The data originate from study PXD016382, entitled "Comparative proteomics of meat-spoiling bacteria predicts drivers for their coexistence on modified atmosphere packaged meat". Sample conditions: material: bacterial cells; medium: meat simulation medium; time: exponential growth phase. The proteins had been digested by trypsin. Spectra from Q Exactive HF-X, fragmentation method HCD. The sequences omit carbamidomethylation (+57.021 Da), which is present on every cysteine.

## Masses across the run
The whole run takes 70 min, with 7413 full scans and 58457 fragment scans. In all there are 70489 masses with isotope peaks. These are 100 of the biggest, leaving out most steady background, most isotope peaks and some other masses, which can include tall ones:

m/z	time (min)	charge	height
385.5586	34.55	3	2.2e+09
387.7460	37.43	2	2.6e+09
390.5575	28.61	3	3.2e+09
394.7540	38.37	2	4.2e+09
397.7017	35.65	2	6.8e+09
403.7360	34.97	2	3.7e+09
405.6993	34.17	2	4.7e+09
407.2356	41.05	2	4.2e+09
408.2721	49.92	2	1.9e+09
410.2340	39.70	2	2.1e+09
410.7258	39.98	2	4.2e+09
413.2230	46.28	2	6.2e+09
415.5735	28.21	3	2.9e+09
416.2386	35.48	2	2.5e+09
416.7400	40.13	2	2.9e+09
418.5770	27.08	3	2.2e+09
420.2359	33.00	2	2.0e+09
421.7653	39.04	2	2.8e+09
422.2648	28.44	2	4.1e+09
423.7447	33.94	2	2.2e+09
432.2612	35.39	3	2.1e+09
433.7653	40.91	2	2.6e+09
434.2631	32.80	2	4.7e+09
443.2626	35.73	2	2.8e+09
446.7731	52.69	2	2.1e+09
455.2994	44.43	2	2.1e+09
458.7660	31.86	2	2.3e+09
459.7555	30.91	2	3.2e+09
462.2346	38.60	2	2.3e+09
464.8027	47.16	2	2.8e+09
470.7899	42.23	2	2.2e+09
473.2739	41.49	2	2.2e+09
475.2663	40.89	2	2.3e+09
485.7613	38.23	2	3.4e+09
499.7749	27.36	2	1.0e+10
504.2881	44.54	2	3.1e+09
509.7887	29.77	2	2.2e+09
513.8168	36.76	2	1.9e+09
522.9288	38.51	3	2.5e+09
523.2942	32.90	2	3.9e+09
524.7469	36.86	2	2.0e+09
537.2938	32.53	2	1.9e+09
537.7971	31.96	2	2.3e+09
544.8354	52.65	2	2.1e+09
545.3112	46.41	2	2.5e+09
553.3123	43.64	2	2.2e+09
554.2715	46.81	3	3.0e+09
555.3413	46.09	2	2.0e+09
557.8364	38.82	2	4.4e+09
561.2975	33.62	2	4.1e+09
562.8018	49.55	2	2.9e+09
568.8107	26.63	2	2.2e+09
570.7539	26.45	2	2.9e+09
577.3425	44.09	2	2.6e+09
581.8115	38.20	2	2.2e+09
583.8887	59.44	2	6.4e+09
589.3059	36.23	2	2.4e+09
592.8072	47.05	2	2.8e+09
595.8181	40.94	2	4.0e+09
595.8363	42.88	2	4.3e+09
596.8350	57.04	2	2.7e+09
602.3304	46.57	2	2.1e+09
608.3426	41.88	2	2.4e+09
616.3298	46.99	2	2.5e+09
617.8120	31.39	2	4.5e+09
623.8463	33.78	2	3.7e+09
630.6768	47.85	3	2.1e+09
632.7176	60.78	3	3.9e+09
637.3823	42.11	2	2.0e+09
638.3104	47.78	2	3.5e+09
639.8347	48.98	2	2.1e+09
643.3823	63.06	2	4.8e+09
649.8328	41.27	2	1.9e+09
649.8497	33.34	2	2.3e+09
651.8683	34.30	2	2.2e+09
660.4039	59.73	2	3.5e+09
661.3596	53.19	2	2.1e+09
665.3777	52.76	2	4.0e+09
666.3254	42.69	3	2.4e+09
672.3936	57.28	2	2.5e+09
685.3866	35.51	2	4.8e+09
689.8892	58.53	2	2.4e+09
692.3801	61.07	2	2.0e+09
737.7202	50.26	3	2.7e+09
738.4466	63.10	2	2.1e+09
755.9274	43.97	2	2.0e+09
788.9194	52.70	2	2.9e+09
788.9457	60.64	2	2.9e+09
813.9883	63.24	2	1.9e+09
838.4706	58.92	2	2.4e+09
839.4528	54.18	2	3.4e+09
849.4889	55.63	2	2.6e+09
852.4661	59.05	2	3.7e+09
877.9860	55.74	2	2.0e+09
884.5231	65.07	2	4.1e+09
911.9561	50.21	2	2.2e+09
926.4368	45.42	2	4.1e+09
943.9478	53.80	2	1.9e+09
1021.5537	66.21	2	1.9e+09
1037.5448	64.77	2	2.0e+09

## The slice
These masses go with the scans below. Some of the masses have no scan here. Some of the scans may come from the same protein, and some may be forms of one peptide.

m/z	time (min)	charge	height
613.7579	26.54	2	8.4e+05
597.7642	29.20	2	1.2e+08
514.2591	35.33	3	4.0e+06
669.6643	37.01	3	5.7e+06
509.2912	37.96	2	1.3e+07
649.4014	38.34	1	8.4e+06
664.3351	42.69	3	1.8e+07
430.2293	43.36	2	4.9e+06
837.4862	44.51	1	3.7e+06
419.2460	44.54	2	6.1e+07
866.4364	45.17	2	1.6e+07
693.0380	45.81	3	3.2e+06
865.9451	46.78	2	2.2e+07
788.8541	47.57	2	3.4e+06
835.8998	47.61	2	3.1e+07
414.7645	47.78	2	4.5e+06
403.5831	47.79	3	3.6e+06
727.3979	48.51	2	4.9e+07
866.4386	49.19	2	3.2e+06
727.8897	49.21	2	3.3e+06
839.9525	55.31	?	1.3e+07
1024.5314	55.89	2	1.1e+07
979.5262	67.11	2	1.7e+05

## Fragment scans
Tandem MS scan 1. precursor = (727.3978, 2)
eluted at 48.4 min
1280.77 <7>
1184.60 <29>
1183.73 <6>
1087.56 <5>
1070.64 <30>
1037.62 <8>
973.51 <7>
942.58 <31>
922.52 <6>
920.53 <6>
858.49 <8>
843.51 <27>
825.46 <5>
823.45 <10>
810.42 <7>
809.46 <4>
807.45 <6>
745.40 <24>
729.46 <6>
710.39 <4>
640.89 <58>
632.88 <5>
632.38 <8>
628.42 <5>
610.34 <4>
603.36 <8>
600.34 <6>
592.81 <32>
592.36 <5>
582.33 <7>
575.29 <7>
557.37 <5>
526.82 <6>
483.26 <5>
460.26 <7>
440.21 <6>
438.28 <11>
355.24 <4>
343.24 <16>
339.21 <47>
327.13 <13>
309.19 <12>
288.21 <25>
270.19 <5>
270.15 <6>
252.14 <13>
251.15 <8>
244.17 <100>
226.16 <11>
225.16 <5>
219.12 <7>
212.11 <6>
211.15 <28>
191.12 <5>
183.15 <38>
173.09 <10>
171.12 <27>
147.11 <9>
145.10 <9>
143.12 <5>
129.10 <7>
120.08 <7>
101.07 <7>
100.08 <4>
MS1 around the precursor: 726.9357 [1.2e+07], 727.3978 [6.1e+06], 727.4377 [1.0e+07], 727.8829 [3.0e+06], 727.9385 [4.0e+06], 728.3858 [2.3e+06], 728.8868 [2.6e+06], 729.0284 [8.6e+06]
Marked peaks:
* 288.21 = y2 +IR
* 460.26 = y4 +GD
* 575.29 = y5 +D
* 745.40 = y7 +GI
* 973.51 = y9 +DI
* 1087.56 = y10 +N
* 1184.60 = y11 +P
* 592.81 = y11^2+
* 171.12 = b2 +VA
* 270.19 = b3 +V
* 143.12 = a2
* 327.13 = int PND
Proposed peptide: VAVPNDIGIDGDIR
Probability correct: 99%
From: Uncharacterized protein (CNY62_07170, A0A1D2LSZ7)
Probable second peptide in the scan: ATPLQVNTATIVPK, 2+, precursor 726.94. Ions: y1 147.11, b2 173.09, y2 244.17, b3 270.15, y3 343.24, y5 557.37, y7 729.46, b8 825.46, y8 843.51, y9 942.58, y10 1070.64, y11 1183.73

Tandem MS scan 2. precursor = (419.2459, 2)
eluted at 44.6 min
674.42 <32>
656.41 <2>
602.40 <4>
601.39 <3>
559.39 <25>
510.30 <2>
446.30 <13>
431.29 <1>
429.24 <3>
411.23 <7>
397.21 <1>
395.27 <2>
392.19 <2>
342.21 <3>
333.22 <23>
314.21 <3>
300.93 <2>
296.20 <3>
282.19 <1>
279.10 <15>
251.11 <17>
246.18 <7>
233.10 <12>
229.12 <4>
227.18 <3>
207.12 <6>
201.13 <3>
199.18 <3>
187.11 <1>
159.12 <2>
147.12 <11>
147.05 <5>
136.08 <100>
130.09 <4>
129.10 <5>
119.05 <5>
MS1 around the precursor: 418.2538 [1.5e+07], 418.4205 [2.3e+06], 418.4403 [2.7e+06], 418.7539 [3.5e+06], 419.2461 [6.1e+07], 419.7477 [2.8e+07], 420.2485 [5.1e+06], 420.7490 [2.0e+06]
Marked peaks:
* 147.12 = y1 +K
* 246.18 = y2 +V
* 333.22 = y3 +S
* 446.30 = y4 +I
* 559.39 = y5 +L
* 674.42 = y6 +D
* 279.10 = b2 +YD
* 392.19 = b3 +L
* 129.10 = y1-H2O
* 130.09 = y1-NH3
* 656.41 = y6-H2O
* 251.11 = a2
* 159.12 = int SV-CO
* 187.11 = int SV
* 199.18 = int LI-CO
* 201.13 = int IS
* 227.18 = int LI
* 229.12 = int DL
* 296.20 = int LIS-H2O
* 314.21 = int LIS
* 342.21 = int DLI
* 429.24 = int DLIS
* 136.08 = Imm-Y
Proposed peptide: YDLISVK
Probability correct: 99%
From: Uncharacterized protein (CNY62_07170, A0A1D2LSZ7)

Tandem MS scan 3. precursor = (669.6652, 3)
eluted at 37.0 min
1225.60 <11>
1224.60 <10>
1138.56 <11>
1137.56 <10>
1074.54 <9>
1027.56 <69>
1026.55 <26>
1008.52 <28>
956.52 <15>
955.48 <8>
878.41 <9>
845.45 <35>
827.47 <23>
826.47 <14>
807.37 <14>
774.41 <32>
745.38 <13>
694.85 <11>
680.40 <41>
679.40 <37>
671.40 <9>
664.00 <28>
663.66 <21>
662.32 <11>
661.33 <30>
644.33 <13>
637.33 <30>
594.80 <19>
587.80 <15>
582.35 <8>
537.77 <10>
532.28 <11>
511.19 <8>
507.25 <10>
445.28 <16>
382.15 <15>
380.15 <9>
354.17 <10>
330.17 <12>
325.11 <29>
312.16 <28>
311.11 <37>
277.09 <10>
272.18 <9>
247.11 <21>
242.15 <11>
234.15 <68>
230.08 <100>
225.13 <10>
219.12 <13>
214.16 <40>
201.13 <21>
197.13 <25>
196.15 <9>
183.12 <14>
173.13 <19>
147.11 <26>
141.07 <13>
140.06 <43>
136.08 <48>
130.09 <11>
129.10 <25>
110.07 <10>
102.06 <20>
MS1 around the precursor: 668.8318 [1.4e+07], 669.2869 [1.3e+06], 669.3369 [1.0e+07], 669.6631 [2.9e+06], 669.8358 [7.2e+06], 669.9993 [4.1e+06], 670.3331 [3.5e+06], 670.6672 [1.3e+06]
Marked peaks:
* 147.11 = y1 +K
* 234.15 = y2 +S
* 507.25 = y5 +TGD
* 807.37 = y7 +HY
* 1074.54 = y10 +GPI
* 537.77 = y10^2+
* 594.80 = y11^2+ +N
* 644.33 = y12^2+ +V
* 694.85 = y13^2+ +T
* 745.38 = y14^2+ +T
* 242.15 = b2 +QI
* 129.10 = y1-H2O
* 130.09 = y1-NH3
* 225.13 = b2-NH3
* 354.17 = b3-NH3
* 878.41 = b16-H2O^2+
* 214.16 = a2
* 663.66 = p-H2O^3+
* 664.00 = p-NH3^3+
* 102.06 = Imm-E
* 110.07 = Imm-H
* 136.08 = Imm-Y
Proposed peptide: QIEM(ox)TTVNGPIHYTGDSK
Probability correct: 99%
From: Uncharacterized protein (CNY62_07170, A0A1D2LSZ7)
Probable second peptide in the scan: YM(ox)AEFPHGQLK, 2+, precursor 668.83. Ions: b2 311.11, b3 382.15, y4 445.28, b4 511.19, y6 679.40, y7 826.47, y9 1026.55

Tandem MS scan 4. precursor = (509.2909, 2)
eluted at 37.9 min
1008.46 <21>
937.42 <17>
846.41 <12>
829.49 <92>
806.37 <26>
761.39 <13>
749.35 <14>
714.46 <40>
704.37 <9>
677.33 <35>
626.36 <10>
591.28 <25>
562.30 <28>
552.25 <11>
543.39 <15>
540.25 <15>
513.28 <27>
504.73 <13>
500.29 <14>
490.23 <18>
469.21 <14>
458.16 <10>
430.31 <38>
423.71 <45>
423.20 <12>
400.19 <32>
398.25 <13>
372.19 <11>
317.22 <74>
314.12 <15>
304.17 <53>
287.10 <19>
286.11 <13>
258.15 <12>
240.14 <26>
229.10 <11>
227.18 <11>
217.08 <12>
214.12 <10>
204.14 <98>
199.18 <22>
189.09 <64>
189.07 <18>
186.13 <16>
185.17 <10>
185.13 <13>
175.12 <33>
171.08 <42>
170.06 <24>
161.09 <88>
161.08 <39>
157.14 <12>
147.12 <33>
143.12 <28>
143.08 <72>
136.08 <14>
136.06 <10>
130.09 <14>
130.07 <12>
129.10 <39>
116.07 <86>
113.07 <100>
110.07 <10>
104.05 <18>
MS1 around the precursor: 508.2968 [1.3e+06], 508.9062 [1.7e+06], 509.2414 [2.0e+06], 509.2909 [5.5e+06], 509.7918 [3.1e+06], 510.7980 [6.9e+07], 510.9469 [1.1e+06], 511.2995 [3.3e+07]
Marked peaks:
* 147.12 = y1 +K
* 204.14 = y2 +G
* 317.22 = y3 +I
* 430.31 = y4 +I
* 543.39 = y5 +I
* 714.46 = y7 +GN
* 829.49 = y8 +N(deam)
* 189.09 = b2 +ST
* 129.10 = y1-H2O
* 130.09 = y1-NH3
* 186.13 = y2-H2O
* 171.08 = b2-H2O
* 286.11 = b3-H2O
* 458.16 = b5-NH3
* 161.09 = a2
* 500.29 = p-H2O^2+
* 287.10 = int N(deam)GN
* 398.25 = int GNII
* 400.19 = int N(deam)GNI
Proposed peptide: STN(deam)GNIIIGK
Probability correct: 99%
From: Uncharacterized protein (CNY62_07170, A0A1D2LSZ7)

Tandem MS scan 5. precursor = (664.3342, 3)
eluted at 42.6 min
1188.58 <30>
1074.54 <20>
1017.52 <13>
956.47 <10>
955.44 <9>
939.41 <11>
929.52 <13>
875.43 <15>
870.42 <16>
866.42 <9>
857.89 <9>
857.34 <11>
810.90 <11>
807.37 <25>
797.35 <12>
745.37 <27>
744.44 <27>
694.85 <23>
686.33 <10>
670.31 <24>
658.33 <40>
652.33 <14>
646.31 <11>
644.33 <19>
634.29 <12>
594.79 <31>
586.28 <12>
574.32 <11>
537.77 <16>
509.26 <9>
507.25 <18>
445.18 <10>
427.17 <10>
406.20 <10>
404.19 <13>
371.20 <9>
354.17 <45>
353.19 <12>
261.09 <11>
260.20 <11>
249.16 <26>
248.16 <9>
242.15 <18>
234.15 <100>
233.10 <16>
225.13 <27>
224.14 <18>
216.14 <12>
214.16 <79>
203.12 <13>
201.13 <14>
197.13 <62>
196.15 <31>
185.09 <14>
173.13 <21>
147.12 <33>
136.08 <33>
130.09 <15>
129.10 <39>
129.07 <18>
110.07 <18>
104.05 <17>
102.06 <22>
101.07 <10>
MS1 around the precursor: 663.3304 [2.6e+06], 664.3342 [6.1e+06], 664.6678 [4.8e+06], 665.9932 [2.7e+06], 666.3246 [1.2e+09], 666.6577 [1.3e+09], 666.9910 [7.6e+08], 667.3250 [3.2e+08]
Relative to scan 3, this peptide measures about 15.99 Da lighter. Recurring here: that scan's y5, y7, y10, y10^2+, y11^2+, y12^2+, y13^2+ and y14^2+.
Marked peaks:
* 147.12 = y1 +K
* 234.15 = y2 +S
* 406.20 = y4 +GD
* 507.25 = y5 +T
* 670.31 = y6 +Y
* 807.37 = y7 +H
* 404.19 = y7^2+
* 1017.52 = y9 +PI
* 509.26 = y9^2+
* 1074.54 = y10 +G
* 537.77 = y10^2+
* 1188.58 = y11 +N
* 594.79 = y11^2+
* 644.33 = y12^2+ +V
* 694.85 = y13^2+ +T
* 745.37 = y14^2+ +T
* 810.90 = y15^2+ +M
* 875.43 = y16^2+ +E
* 242.15 = b2 +QI
* 371.20 = b3 +E
* 129.10 = y1-H2O
* 130.09 = y1-NH3
* 216.14 = y2-H2O
* 586.28 = y11-NH3^2+
* 866.42 = y16-H2O^2+
* 224.14 = b2-H2O
* 225.13 = b2-NH3
* 353.19 = b3-H2O
* 354.17 = b3-NH3
* 686.33 = b6-H2O
* 956.47 = b9-H2O
* 870.42 = b16-H2O^2+
* 101.07 = a1
* 214.16 = a2
* 658.33 = p-H2O^3+
* 173.13 = int TV-CO
* 201.13 = int TV
* 233.10 = int MT
* 261.09 = int EM
* 102.06 = Imm-E
* 104.05 = Imm-M
* 110.07 = Imm-H
* 136.08 = Imm-Y
Proposed peptide: QIEMTTVNGPIHYTGDSK
Probability correct: 99%
From: Uncharacterized protein (CNY62_07170, A0A1D2LSZ7)

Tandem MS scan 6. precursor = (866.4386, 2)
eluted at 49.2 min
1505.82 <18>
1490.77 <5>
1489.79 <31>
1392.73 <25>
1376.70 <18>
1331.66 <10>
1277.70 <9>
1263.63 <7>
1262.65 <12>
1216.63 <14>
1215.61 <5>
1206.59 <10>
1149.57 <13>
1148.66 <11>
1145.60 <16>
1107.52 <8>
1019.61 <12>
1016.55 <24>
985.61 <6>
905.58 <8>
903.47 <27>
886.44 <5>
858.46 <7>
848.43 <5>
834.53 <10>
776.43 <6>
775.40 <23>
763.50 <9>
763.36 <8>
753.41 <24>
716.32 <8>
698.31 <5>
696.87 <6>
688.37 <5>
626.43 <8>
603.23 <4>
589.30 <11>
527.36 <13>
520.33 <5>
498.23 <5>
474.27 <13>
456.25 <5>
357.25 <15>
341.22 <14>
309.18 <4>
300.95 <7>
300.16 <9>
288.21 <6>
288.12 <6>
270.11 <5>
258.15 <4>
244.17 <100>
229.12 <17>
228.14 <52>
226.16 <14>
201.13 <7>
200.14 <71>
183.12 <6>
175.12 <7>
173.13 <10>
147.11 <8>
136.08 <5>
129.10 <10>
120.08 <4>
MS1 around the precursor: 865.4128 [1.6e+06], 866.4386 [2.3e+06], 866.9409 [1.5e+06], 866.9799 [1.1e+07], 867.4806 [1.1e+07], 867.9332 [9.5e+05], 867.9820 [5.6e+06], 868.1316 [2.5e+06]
Marked peaks:
* 175.12 = y1 +R
* 288.21 = y2 +L
* 474.27 = y4 +GE
* 589.30 = y5 +N(deam)
* 688.37 = y6 +V
* 775.40 = y7 +S
* 903.47 = y8 +Q
* 1016.55 = y9 +I
* 1145.60 = y10 +E
* 1216.63 = y11 +A
* 1331.66 = y12 +D
* 229.12 = b2 +LD
* 300.16 = b3 +A
* 716.32 = b7
* 886.44 = y8-NH3
* 498.23 = b5-H2O
* 698.31 = b7-H2O
* 201.13 = a2
* 270.11 = int DAT-H2O
* 288.12 = int DAT
Proposed peptide: LDATDAEIQSVN(deam)GELR
Probability correct: 99%
From: Uncharacterized protein (CNY62_07170, A0A1D2LSZ7)

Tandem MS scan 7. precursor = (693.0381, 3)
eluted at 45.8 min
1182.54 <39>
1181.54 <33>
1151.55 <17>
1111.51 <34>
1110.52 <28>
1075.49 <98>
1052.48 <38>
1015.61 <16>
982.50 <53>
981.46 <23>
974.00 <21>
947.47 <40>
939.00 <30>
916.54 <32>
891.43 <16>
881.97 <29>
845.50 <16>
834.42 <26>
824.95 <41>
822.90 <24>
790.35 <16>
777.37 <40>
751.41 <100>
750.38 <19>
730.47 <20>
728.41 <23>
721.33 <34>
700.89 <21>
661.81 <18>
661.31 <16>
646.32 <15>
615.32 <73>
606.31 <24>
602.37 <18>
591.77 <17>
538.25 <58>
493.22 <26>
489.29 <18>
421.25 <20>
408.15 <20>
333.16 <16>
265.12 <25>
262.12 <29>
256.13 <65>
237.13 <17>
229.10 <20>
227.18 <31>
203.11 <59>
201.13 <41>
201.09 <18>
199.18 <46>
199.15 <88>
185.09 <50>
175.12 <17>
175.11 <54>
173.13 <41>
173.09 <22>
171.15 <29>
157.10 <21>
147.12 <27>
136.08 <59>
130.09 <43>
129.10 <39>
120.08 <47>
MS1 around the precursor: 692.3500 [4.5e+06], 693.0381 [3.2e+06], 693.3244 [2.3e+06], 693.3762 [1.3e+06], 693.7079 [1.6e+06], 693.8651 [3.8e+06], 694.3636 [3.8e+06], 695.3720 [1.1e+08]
Marked peaks:
* 175.12 = y1 +R
* 489.29 = y4 +NIS
* 602.37 = y5 +L
* 730.47 = y6 +K
* 845.50 = y7 +D
* 916.54 = y8 +A
* 1015.61 = y9 +V
* 700.89 = y12^2+ +QQE
* 751.41 = y13^2+ +T
* 824.95 = y14^2+ +F
* 881.97 = y15^2+ +N
* 939.00 = y16^2+ +N
* 201.13 = b2 +LS
* 974.00 = y17-NH3^2+
* 173.13 = a2
* 120.08 = Imm-F
Proposed peptide: LSNNFTQQEVADKLNISR
Probability correct: 99%
From: XRE family transcriptional regulator (CNY62_05810, A0A291BXG3)

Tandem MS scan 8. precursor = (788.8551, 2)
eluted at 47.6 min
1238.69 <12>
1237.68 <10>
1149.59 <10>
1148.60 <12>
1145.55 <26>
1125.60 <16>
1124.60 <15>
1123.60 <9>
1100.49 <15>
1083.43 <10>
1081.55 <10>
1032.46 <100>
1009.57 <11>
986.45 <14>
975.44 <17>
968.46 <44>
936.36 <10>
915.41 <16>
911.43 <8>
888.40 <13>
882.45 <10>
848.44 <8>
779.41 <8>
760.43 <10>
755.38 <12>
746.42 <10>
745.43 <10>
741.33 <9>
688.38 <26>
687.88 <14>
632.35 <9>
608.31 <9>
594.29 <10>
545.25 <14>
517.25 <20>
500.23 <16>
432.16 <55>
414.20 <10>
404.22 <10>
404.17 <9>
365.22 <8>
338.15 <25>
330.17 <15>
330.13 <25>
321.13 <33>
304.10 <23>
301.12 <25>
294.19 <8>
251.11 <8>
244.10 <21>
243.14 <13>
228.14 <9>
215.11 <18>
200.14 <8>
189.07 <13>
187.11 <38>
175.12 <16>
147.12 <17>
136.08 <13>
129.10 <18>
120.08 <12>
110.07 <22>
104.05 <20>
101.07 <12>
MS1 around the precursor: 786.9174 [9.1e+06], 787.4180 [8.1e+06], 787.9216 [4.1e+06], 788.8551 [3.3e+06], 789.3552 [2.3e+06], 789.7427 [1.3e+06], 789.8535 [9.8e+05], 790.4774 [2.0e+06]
Marked peaks:
* 147.12 = y1 +K
* 294.19 = y2 +F
* 365.22 = y3 +A
* 594.29 = y5 +ND
* 741.33 = y6 +M(ox)
* 888.40 = y7 +F
* 975.44 = y8 +S
* 1032.46 = y9 +G
* 1145.55 = y10 +I
* 189.07 = b2 +MG
* 304.10 = b3 +D
* 432.16 = b4 +Q
* 545.25 = b5 +I
* 129.10 = y1-H2O
* 911.43 = y8-CH4SO
* 968.46 = y9-CH4SO
* 1081.55 = y10-CH4SO
* 404.17 = a4
* 517.25 = a5
* 301.12 = int GDQ
* 414.20 = int GDQI
* 101.07 = Imm-Q
* 104.05 = Imm-M
* 120.08 = Imm-F
Proposed peptide: MGDQIGSFM(ox)NDAFK
Probability correct: 99%
From: Uncharacterized protein (CNY62_07170, A0A1D2LSZ7)
Probable second peptide in the scan: DVDFNACFTSTSGR, 2+, precursor 788.85. Ions: y1 175.12, b2 215.11, b3 330.13, y6 608.31, y7 755.38, y8 915.41, y9 986.45, y10 1100.49

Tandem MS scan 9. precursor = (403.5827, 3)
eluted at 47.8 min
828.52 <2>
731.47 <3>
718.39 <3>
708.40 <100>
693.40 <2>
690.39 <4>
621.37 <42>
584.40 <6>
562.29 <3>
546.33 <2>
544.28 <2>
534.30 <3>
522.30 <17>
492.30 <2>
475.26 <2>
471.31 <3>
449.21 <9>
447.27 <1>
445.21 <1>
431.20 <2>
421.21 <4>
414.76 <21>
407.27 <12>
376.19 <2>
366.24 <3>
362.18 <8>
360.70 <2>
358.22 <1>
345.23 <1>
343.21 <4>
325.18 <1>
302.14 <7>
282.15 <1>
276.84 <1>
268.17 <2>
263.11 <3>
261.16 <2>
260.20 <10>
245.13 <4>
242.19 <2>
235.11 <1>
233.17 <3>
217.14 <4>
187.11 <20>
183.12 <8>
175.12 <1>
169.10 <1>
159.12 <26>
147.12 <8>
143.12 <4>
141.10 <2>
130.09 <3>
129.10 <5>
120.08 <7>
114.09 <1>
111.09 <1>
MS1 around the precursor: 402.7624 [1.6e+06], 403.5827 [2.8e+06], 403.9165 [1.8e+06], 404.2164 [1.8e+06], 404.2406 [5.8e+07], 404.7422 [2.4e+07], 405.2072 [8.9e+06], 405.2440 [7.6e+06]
Marked peaks:
* 175.12 = y1 +R
* 343.21 = y3 +PA
* 471.31 = y4 +K
* 584.40 = y5 +L
* 731.47 = y6 +F
* 366.24 = y6^2+
* 828.52 = y7 +P
* 414.76 = y7^2+
* 282.15 = b3 +(pyro)-EVA
* 183.12 = a2
* 120.08 = Imm-F
Proposed peptide: (pyro)-EVAVPFLKPAR
Probability correct: 35%
From: Uncharacterized protein (CNY62_07170, A0A1D2LSZ7), if the peptide is right

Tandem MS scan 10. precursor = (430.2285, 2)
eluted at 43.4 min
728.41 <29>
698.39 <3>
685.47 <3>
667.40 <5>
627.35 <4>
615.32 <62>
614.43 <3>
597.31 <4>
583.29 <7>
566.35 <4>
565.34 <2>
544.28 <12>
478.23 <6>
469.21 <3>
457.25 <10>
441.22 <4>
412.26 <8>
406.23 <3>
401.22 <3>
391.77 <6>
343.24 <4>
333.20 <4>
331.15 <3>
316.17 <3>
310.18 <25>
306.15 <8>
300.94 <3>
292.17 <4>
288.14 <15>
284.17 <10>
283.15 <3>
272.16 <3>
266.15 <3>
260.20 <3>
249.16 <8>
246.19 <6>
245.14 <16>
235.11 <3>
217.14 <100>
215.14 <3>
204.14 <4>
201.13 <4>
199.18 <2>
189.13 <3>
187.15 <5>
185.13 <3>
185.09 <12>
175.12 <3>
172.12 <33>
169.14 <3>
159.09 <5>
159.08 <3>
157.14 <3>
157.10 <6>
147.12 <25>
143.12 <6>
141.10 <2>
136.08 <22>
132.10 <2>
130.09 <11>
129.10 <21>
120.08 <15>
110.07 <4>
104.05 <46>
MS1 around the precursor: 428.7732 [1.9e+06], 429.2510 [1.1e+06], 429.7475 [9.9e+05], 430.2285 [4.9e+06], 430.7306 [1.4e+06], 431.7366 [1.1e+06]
Marked peaks:
* 147.12 = y1 +K
* 310.18 = y2 +Y
* 457.25 = y3 +F
* 544.28 = y4 +S
* 615.32 = y5 +A
* 728.41 = y6 +L
* 245.14 = b2 +ML
* 316.17 = b3 +A
* 129.10 = y1-H2O
* 130.09 = y1-NH3
* 292.17 = y2-H2O
* 597.31 = y5-H2O
* 217.14 = a2
* 157.14 = int LA-CO
* 159.08 = int AS
* 185.13 = int LA
* 235.11 = int SF
* 272.16 = int LAS
* 288.14 = int ASF-H2O
* 306.15 = int ASF
* 469.21 = int ASFY
* 104.05 = Imm-M
* 120.08 = Imm-F
* 136.08 = Imm-Y
Proposed peptide: MLASFYK
Probability correct: 99%
From: XRE family transcriptional regulator (CNY62_05810, A0A291BXG3)

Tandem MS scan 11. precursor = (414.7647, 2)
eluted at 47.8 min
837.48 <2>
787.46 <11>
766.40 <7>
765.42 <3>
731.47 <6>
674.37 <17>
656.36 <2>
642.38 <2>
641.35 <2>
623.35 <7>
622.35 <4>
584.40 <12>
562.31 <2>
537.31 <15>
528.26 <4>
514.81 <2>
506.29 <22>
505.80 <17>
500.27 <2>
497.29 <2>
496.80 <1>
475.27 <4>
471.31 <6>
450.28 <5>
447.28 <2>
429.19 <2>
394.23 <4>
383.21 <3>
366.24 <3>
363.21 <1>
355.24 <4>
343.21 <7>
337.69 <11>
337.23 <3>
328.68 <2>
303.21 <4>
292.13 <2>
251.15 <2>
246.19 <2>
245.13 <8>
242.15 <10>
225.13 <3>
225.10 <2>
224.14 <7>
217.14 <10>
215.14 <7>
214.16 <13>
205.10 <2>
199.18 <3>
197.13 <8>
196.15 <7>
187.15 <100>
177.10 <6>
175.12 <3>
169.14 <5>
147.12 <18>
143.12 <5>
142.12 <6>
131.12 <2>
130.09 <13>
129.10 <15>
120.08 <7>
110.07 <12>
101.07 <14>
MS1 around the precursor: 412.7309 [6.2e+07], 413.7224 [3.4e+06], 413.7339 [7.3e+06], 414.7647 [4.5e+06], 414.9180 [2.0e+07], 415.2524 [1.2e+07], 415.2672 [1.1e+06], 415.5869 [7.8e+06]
Marked peaks:
* 175.12 = y1 +R
* 343.21 = y3 +PA
* 471.31 = y4 +K
* 584.40 = y5 +L
* 731.47 = y6 +F
* 366.24 = y6^2+
* 245.13 = b2 +PF
* 217.14 = a2
* 120.08 = Imm-F
Proposed peptide: PFLKPAR
Probability correct: 75%
From: Uncharacterized protein (CNY62_07170, A0A1D2LSZ7), if the peptide is right

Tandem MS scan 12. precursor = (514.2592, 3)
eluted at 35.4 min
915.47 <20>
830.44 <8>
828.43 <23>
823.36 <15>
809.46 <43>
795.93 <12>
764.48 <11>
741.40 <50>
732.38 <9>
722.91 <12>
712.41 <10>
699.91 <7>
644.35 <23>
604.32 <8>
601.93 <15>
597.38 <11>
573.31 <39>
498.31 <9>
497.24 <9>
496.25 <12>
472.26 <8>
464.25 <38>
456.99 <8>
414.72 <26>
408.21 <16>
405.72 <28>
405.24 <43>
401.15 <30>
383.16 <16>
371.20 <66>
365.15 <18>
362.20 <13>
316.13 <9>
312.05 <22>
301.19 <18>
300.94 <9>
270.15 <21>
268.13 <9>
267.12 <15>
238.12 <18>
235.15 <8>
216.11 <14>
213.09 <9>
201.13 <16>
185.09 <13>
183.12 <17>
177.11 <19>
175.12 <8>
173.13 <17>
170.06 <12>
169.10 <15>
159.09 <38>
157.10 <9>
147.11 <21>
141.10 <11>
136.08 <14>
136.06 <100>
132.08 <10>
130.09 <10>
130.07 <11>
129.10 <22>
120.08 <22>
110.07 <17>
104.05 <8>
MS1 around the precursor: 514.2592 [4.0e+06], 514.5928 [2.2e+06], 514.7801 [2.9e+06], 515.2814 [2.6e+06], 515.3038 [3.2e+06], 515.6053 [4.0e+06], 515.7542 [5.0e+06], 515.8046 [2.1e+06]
Marked peaks:
* 147.11 = y1 +K
* 498.31 = y4 +HTL
* 597.38 = y5 +V
* 712.41 = y6 +D
* 809.46 = y7 +P
* 405.24 = y7^2+
* 371.20 = y11^3+
* 316.13 = b2 +WE
* 129.10 = y1-H2O
* 130.09 = y1-NH3
* 604.32 = y12-H2O^2+
* 110.07 = Imm-H
* 159.09 = Imm-W
Proposed peptide: WENGSSAPDVHTLK
Probability correct: 90%
From: XRE family transcriptional regulator (CNY62_05810, A0A291BXG3)

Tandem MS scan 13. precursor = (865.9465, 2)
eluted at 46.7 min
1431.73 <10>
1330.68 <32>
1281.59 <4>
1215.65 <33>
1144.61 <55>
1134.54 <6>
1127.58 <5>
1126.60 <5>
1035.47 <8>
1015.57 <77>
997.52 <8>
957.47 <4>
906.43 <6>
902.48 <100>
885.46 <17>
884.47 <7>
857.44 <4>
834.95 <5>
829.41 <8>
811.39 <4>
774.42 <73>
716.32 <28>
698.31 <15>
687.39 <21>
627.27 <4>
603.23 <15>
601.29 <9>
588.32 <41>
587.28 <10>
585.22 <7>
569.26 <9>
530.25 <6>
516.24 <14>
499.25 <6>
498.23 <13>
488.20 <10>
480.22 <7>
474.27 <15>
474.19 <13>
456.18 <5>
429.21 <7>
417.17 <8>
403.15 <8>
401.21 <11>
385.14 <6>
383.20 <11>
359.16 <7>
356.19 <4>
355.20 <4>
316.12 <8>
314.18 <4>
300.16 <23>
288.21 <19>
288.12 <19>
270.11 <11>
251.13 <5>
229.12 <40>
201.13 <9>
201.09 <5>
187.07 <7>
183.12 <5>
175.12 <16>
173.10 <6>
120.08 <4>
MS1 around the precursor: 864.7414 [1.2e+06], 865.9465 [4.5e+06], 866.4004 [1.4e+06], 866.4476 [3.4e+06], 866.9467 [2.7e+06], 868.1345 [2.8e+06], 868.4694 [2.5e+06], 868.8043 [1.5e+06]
Relative to scan 6, this peptide measures about 0.98 Da lighter. Shared peaks include scan 6's b2, b3, b7, y1, y2 and y4. Moved by the same mass: scan 6's y5 to 588.32, y6 to 687.39, y7 to 774.42, y8 to 902.48, y9 to 1015.57.
Marked peaks:
* 175.12 = y1 +R
* 288.21 = y2 +L
* 474.27 = y4 +GE
* 588.32 = y5 +N
* 687.39 = y6 +V
* 774.42 = y7 +S
* 902.48 = y8 +Q
* 1015.57 = y9 +I
* 1144.61 = y10 +E
* 1215.65 = y11 +A
* 1330.68 = y12 +D
* 1431.73 = y13 +T
* 229.12 = b2 +LD
* 300.16 = b3 +A
* 401.21 = b4 +T
* 516.24 = b5 +D
* 587.28 = b6 +A
* 716.32 = b7 +E
* 829.41 = b8 +I
* 957.47 = b9 +Q
* 884.47 = y8-H2O
* 885.46 = y8-NH3
* 1126.60 = y10-H2O
* 1127.58 = y10-NH3
* 383.20 = b4-H2O
* 498.23 = b5-H2O
* 569.26 = b6-H2O
* 698.31 = b7-H2O
* 811.39 = b8-H2O
* 201.13 = a2
* 857.44 = p-NH3^2+
* 173.10 = int AT
* 187.07 = int DA
* 201.09 = int AE
* 270.11 = int DAT-H2O
* 288.12 = int DAT
* 314.18 = int AEI
* 316.12 = int DAE
* 359.16 = int ATDA
* 403.15 = int DATD
* 417.17 = int TDAE
* 429.21 = int DAEI
Proposed peptide: LDATDAEIQSVNGELR
Probability correct: 99%
From: Uncharacterized protein (CNY62_07170, A0A1D2LSZ7)

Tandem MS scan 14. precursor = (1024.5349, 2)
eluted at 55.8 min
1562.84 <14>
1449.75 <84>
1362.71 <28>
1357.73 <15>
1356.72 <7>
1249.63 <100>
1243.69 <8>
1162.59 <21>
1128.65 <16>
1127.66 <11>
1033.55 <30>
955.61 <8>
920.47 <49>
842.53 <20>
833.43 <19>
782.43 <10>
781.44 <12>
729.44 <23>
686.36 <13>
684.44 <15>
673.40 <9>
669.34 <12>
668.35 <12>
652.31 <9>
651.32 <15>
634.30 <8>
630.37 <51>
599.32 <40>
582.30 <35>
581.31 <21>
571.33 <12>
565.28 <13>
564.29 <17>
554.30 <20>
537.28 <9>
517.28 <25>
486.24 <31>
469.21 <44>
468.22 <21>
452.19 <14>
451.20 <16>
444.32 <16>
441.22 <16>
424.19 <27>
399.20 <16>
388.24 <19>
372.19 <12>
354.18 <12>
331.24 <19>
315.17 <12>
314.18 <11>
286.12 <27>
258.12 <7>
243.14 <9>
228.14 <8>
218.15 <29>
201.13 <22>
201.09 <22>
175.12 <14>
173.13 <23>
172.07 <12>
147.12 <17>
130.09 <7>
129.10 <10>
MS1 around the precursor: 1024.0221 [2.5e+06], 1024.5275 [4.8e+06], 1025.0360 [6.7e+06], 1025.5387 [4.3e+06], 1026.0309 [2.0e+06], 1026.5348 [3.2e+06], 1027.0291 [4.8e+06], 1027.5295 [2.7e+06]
Marked peaks:
* 147.12 = y1 +K
* 218.15 = y2 +A
* 331.24 = y3 +L
* 444.32 = y4 +L
* 673.40 = y6 +ND
* 833.43 = y7 +C
* 920.47 = y8 +S
* 1033.55 = y9 +L
* 517.28 = y9^2+
* 1162.59 = y10 +E
* 1249.63 = y11 +S
* 1362.71 = y12 +I
* 1449.75 = y13 +S
* 1562.84 = y14 +I
* 201.13 = b2 +SL
* 315.17 = b3 +N
* 372.19 = b4 +G
* 486.24 = b5 +N
* 599.32 = b6 +I
* 686.36 = b7 +S
* 129.10 = y1-H2O
* 130.09 = y1-NH3
* 354.18 = b4-H2O
* 468.22 = b5-H2O
* 469.21 = b5-NH3
* 581.31 = b6-H2O
* 582.30 = b6-NH3
* 668.35 = b7-H2O
* 669.34 = b7-NH3
* 781.44 = b8-H2O
* 173.13 = a2
* 571.33 = a6
* 172.07 = int NG
* 228.14 = int LN
* 243.14 = int EL
* 286.12 = int NGN
* 399.20 = int LNGN
Proposed peptide: SLNGNISISELSCNDLLAK
Probability correct: 99%
From: Uncharacterized protein (CNY62_07170, A0A1D2LSZ7)
Probable second peptide in the scan: AEIETM(ox)NDGDILVLENVR, 2+, precursor 1024.02. Ions: y1 175.12, b2 201.09, b3 314.18, y3 388.24, y5 630.37, y6 729.44, y8 955.61, y10 1127.66, y12 1356.72

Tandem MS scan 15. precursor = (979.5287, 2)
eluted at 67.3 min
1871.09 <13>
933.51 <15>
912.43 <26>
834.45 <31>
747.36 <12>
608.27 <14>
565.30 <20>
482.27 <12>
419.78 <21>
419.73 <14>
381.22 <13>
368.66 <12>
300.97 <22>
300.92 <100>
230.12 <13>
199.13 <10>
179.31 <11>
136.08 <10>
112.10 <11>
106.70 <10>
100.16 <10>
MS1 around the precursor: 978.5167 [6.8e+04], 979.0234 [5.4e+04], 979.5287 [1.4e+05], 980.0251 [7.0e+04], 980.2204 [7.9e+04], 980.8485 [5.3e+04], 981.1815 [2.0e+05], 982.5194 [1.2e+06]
Marked peaks:
* 608.27 = y5
* 834.45 = y7 +LL
* 933.51 = y8 +V
* 381.22 = b4
* 482.27 = b5 +T
* 912.43 = b9
* 565.30 = b6-H2O
Proposed peptide: (pyro)-QGVITTEEALVLLENM(ox)AK
Probability correct: 90%
From: Uncharacterized protein (CNY62_07170, A0A1D2LSZ7)

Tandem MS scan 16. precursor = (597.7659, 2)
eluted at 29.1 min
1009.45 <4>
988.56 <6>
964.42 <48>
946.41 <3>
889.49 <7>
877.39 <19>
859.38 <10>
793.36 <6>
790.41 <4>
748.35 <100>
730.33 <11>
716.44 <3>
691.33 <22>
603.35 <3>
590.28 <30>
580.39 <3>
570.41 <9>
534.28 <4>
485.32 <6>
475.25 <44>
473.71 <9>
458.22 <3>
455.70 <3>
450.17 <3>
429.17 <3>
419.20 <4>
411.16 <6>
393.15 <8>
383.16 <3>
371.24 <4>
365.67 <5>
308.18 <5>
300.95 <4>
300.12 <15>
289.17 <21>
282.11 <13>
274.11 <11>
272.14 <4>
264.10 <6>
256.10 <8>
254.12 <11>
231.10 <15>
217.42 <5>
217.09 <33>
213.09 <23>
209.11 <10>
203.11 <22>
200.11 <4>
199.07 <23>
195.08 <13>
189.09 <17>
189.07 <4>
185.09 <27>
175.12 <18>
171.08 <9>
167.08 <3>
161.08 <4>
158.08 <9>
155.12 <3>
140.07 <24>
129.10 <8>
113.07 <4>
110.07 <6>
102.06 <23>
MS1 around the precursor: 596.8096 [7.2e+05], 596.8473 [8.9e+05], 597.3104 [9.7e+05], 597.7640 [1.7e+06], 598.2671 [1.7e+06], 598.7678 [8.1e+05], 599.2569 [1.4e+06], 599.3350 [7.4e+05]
Marked peaks:
* 175.12 = y1 +R
* 289.17 = y2 +N
* 475.25 = y3 +W
* 590.28 = y4 +D
* 691.33 = y5 +T
* 748.35 = y6 +G
* 877.39 = y7 +E
* 964.42 = y8 +S
* 231.10 = b2 +ET
* 272.14 = y2-NH3
* 458.22 = y3-NH3
* 730.33 = y6-H2O
* 365.67 = y6-H2O^2+
* 859.38 = y7-H2O
* 946.41 = y8-H2O
* 473.71 = y8-H2O^2+
* 213.09 = b2-H2O
* 300.12 = b3-H2O
* 429.17 = b4-H2O
* 102.06 = a1
* 203.11 = a2
* 171.08 = int TS-H2O
* 189.09 = int TS
* 199.07 = int SE-H2O
* 217.09 = int SE
* 256.10 = int SEG-H2O
* 274.11 = int SEG
Proposed peptide: ETSEGTDWNR
Probability correct: 99%
From: Uncharacterized protein (CNY62_07170, A0A1D2LSZ7)

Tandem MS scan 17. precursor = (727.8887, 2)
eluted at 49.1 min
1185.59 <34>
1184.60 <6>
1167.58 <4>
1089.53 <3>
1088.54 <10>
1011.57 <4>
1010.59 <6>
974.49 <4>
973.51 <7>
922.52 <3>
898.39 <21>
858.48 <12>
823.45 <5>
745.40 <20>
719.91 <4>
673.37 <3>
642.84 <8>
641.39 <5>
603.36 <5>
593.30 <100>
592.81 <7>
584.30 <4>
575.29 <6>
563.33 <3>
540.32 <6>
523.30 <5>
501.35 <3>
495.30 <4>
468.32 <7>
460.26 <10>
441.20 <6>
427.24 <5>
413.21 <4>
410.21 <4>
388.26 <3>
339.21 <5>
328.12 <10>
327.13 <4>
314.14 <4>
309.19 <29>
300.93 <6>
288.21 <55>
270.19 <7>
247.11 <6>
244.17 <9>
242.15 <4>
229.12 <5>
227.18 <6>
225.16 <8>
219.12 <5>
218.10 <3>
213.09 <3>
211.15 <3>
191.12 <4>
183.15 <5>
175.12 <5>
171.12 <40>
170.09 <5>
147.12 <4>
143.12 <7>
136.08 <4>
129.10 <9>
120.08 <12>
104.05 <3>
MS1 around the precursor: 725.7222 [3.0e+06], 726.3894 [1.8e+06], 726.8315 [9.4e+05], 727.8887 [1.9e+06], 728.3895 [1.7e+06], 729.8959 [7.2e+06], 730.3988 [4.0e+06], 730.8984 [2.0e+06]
Against scan 1, the neutral mass is about 0.98 Da heavier. The peaks in common include scan 1's b2, b3, y2, y4, y5, y7 and y9. Shifted by that mass, divided by the ion's charge: that scan's y10 to 1088.54, y11 to 1185.59, y11^2+ to 593.30.
Marked peaks:
* 175.12 = y1 +R
* 288.21 = y2 +I
* 460.26 = y4 +GD
* 575.29 = y5 +D
* 745.40 = y7 +GI
* 858.48 = y8 +I
* 973.51 = y9 +D
* 1088.54 = y10 +N(deam)
* 1185.59 = y11 +P
* 593.30 = y11^2+
* 642.84 = y12^2+ +V
* 171.12 = b2 +VA
* 270.19 = b3 +V
* 1167.58 = b12
* 584.30 = y11-H2O^2+
* 143.12 = a2
* 213.09 = int PN(deam)
* 229.12 = int DI
* 328.12 = int PN(deam)D
* 441.20 = int PN(deam)DI
Proposed peptide: VAVPN(deam)DIGIDGDIR
Probability correct: 95%
From: Uncharacterized protein (CNY62_07170, A0A1D2LSZ7)

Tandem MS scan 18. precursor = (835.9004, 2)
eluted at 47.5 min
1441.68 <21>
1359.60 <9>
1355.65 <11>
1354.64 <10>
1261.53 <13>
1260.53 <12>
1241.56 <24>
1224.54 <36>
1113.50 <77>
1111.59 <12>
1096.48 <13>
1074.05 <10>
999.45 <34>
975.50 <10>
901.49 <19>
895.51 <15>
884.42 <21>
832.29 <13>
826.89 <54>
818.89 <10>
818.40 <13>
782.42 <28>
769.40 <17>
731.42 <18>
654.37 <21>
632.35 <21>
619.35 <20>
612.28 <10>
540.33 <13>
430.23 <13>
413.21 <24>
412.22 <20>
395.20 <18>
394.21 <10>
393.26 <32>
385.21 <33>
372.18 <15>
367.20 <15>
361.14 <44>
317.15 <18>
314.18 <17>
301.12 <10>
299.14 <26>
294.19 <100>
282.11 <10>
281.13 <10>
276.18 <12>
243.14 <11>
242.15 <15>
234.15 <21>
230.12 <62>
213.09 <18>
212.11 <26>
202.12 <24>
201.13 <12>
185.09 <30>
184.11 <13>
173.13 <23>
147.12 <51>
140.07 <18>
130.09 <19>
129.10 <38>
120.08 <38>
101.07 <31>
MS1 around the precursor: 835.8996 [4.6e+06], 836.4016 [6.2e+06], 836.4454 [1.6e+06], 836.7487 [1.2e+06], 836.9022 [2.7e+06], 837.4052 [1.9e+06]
Marked peaks:
* 147.12 = y1 +K
* 294.19 = y2 +F
* 393.26 = y3 +V
* 654.37 = y5 +NF
* 769.40 = y6 +D
* 884.42 = y7 +D
* 999.45 = y8 +D
* 1113.50 = y9 +N
* 1241.56 = y10 +Q
* 1354.64 = y11 +L
* 1441.68 = y12 +S
* 230.12 = b2 +QT
* 317.15 = b3 +S
* 430.23 = b4 +L
* 129.10 = y1-H2O
* 130.09 = y1-NH3
* 276.18 = y2-H2O
* 1096.48 = y9-NH3
* 1224.54 = y10-NH3
* 612.28 = y10-H2O^2+
* 212.11 = b2-H2O
* 213.09 = b2-NH3
* 299.14 = b3-H2O
* 412.22 = b4-H2O
* 413.21 = b4-NH3
* 1260.53 = b11-H2O
* 1261.53 = b11-NH3
* 1359.60 = b12-H2O
* 101.07 = a1
* 202.12 = a2
* 826.89 = p-H2O^2+
* 173.13 = int SL-CO
* 201.13 = int SL
* 242.15 = int LQ
* 120.08 = Imm-F
* 1355.65 = y11 13C
Proposed peptide: QTSLQNDDDNFVFK
Probability correct: 99%
From: Uncharacterized protein (CNY62_07170, A0A1D2LSZ7)

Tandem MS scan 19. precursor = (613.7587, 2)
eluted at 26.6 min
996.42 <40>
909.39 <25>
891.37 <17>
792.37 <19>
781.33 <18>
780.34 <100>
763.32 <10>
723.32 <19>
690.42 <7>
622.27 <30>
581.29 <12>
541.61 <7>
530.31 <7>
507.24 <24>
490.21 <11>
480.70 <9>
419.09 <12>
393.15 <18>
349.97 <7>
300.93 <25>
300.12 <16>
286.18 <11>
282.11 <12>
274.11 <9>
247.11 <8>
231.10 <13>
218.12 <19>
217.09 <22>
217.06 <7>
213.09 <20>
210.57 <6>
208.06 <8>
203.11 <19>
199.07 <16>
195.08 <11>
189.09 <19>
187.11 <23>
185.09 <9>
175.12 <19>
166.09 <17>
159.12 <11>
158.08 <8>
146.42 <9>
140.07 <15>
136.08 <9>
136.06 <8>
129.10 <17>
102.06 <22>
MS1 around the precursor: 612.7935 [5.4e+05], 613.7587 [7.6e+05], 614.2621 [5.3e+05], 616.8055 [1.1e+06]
Compared with scan 16, this peptide measures about 31.99 Da heavier. Recurring here: that scan's b2 and y1. Shifted by that mass: that scan's y3 to 507.24, y4 to 622.27, y5 to 723.32, y6 to 780.34, y7 to 909.39.
Marked peaks:
* 175.12 = y1 +R
* 507.24 = y3 +W(diox)N
* 622.27 = y4 +D
* 723.32 = y5 +T
* 780.34 = y6 +G
* 909.39 = y7 +E
* 996.42 = y8 +S
* 231.10 = b2 +ET
* 490.21 = y3-NH3
* 763.32 = y6-NH3
* 891.37 = y7-H2O
* 213.09 = b2-H2O
* 300.12 = b3-H2O
* 102.06 = a1
* 203.11 = a2
* 189.09 = int TS
* 199.07 = int SE-H2O
* 217.09 = int SE
* 274.11 = int SEG
Proposed peptide: ETSEGTDW(diox)NR
Probability correct: 90%
From: Uncharacterized protein (CNY62_07170, A0A1D2LSZ7)

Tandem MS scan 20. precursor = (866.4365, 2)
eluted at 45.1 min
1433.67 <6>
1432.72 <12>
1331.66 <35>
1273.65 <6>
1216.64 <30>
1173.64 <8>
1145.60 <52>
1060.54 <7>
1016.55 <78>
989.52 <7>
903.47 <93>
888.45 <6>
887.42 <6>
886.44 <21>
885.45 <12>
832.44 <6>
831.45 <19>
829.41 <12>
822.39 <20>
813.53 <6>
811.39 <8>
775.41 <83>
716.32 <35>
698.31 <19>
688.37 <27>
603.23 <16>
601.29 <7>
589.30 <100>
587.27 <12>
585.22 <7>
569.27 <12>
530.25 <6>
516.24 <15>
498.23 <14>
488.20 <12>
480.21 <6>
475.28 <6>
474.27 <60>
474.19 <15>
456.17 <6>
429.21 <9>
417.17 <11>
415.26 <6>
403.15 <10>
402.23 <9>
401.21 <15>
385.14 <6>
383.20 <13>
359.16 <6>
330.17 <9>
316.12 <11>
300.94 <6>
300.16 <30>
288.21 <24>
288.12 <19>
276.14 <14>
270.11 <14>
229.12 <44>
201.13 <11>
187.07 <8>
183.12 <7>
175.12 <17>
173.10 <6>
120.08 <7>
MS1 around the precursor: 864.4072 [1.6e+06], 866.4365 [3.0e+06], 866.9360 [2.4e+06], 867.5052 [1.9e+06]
The same precursor as scan 6, but 4 min earlier. The peaks in common include scan 6's y5, y6, y7, y8, y9, y10, y11 and y12.
Marked peaks:
* 175.12 = y1 +R
* 288.21 = y2 +L
* 589.30 = y5 +N(deam)GE
* 688.37 = y6 +V
* 775.41 = y7 +S
* 903.47 = y8 +Q
* 1016.55 = y9 +I
* 1145.60 = y10 +E
* 1216.64 = y11 +A
* 1331.66 = y12 +D
* 1432.72 = y13 +T
* 229.12 = b2 +LD
* 300.16 = b3 +A
* 401.21 = b4 +T
* 516.24 = b5 +D
* 587.27 = b6 +A
* 716.32 = b7 +E
* 829.41 = b8 +I
* 885.45 = y8-H2O
* 886.44 = y8-NH3
* 383.20 = b4-H2O
* 498.23 = b5-H2O
* 569.27 = b6-H2O
* 698.31 = b7-H2O
* 811.39 = b8-H2O
* 201.13 = a2
* 173.10 = int AT
* 187.07 = int DA
* 270.11 = int DAT-H2O
* 288.12 = int DAT
* 316.12 = int DAE
* 359.16 = int ATDA
* 403.15 = int DATD
* 417.17 = int TDAE
* 429.21 = int DAEI
Proposed peptide: LDATDAEIQSVN(deam)GELR
Probability correct: 99%
From: Uncharacterized protein (CNY62_07170, A0A1D2LSZ7)

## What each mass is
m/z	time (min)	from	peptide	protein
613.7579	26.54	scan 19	ETSEGTDW(diox)NR	Uncharacterized protein (A0A1D2LSZ7)
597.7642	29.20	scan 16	ETSEGTDWNR	Uncharacterized protein (A0A1D2LSZ7)
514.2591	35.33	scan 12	WENGSSAPDVHTLK	XRE family transcriptional regulator (A0A291BXG3)
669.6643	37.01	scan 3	QIEM(ox)TTVNGPIHYTGDSK	Uncharacterized protein (A0A1D2LSZ7)
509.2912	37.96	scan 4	STN(deam)GNIIIGK	Uncharacterized protein (A0A1D2LSZ7)
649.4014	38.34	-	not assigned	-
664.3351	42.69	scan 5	QIEMTTVNGPIHYTGDSK	Uncharacterized protein (A0A1D2LSZ7)
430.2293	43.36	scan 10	MLASFYK	XRE family transcriptional regulator (A0A291BXG3)
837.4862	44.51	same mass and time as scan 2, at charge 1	YDLISVK	Uncharacterized protein (A0A1D2LSZ7)
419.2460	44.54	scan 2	YDLISVK	Uncharacterized protein (A0A1D2LSZ7)
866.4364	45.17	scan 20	LDATDAEIQSVN(deam)GELR	Uncharacterized protein (A0A1D2LSZ7)
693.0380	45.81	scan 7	LSNNFTQQEVADKLNISR	XRE family transcriptional regulator (A0A291BXG3)
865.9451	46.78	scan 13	LDATDAEIQSVNGELR	Uncharacterized protein (A0A1D2LSZ7)
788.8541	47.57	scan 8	MGDQIGSFM(ox)NDAFK	Uncharacterized protein (A0A1D2LSZ7)
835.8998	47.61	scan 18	QTSLQNDDDNFVFK	Uncharacterized protein (A0A1D2LSZ7)
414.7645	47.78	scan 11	PFLKPAR (uncertain)	Uncharacterized protein (A0A1D2LSZ7), if the peptide is right
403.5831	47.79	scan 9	(pyro)-EVAVPFLKPAR (only a guess)	Uncharacterized protein (A0A1D2LSZ7), if the peptide is right
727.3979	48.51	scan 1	VAVPNDIGIDGDIR	Uncharacterized protein (A0A1D2LSZ7)
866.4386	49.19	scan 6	LDATDAEIQSVN(deam)GELR	Uncharacterized protein (A0A1D2LSZ7)
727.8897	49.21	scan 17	VAVPN(deam)DIGIDGDIR	Uncharacterized protein (A0A1D2LSZ7)
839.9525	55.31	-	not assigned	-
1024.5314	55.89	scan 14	SLNGNISISELSCNDLLAK	Uncharacterized protein (A0A1D2LSZ7)
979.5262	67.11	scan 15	(pyro)-QGVITTEEALVLLENM(ox)AK	Uncharacterized protein (A0A1D2LSZ7)

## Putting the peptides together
- Scans 1, 2, 3, 4, 5, 6, 8, 13, 14, 15, 16, 17, 18, 19 and 20: 10 peptides of Uncharacterized protein (CNY62_07170, A0A1D2LSZ7). These scans cover residues 14-31, 85-108, 180-193, 212-263, 271-288 and 322-335 of its 392 residues. Scans 9 and 11 may belong here too.
- Scans 7, 10 and 12: 3 peptides of XRE family transcriptional regulator (CNY62_05810, A0A291BXG3). These scans cover residues 22-39 and 45-65 of its 181 residues.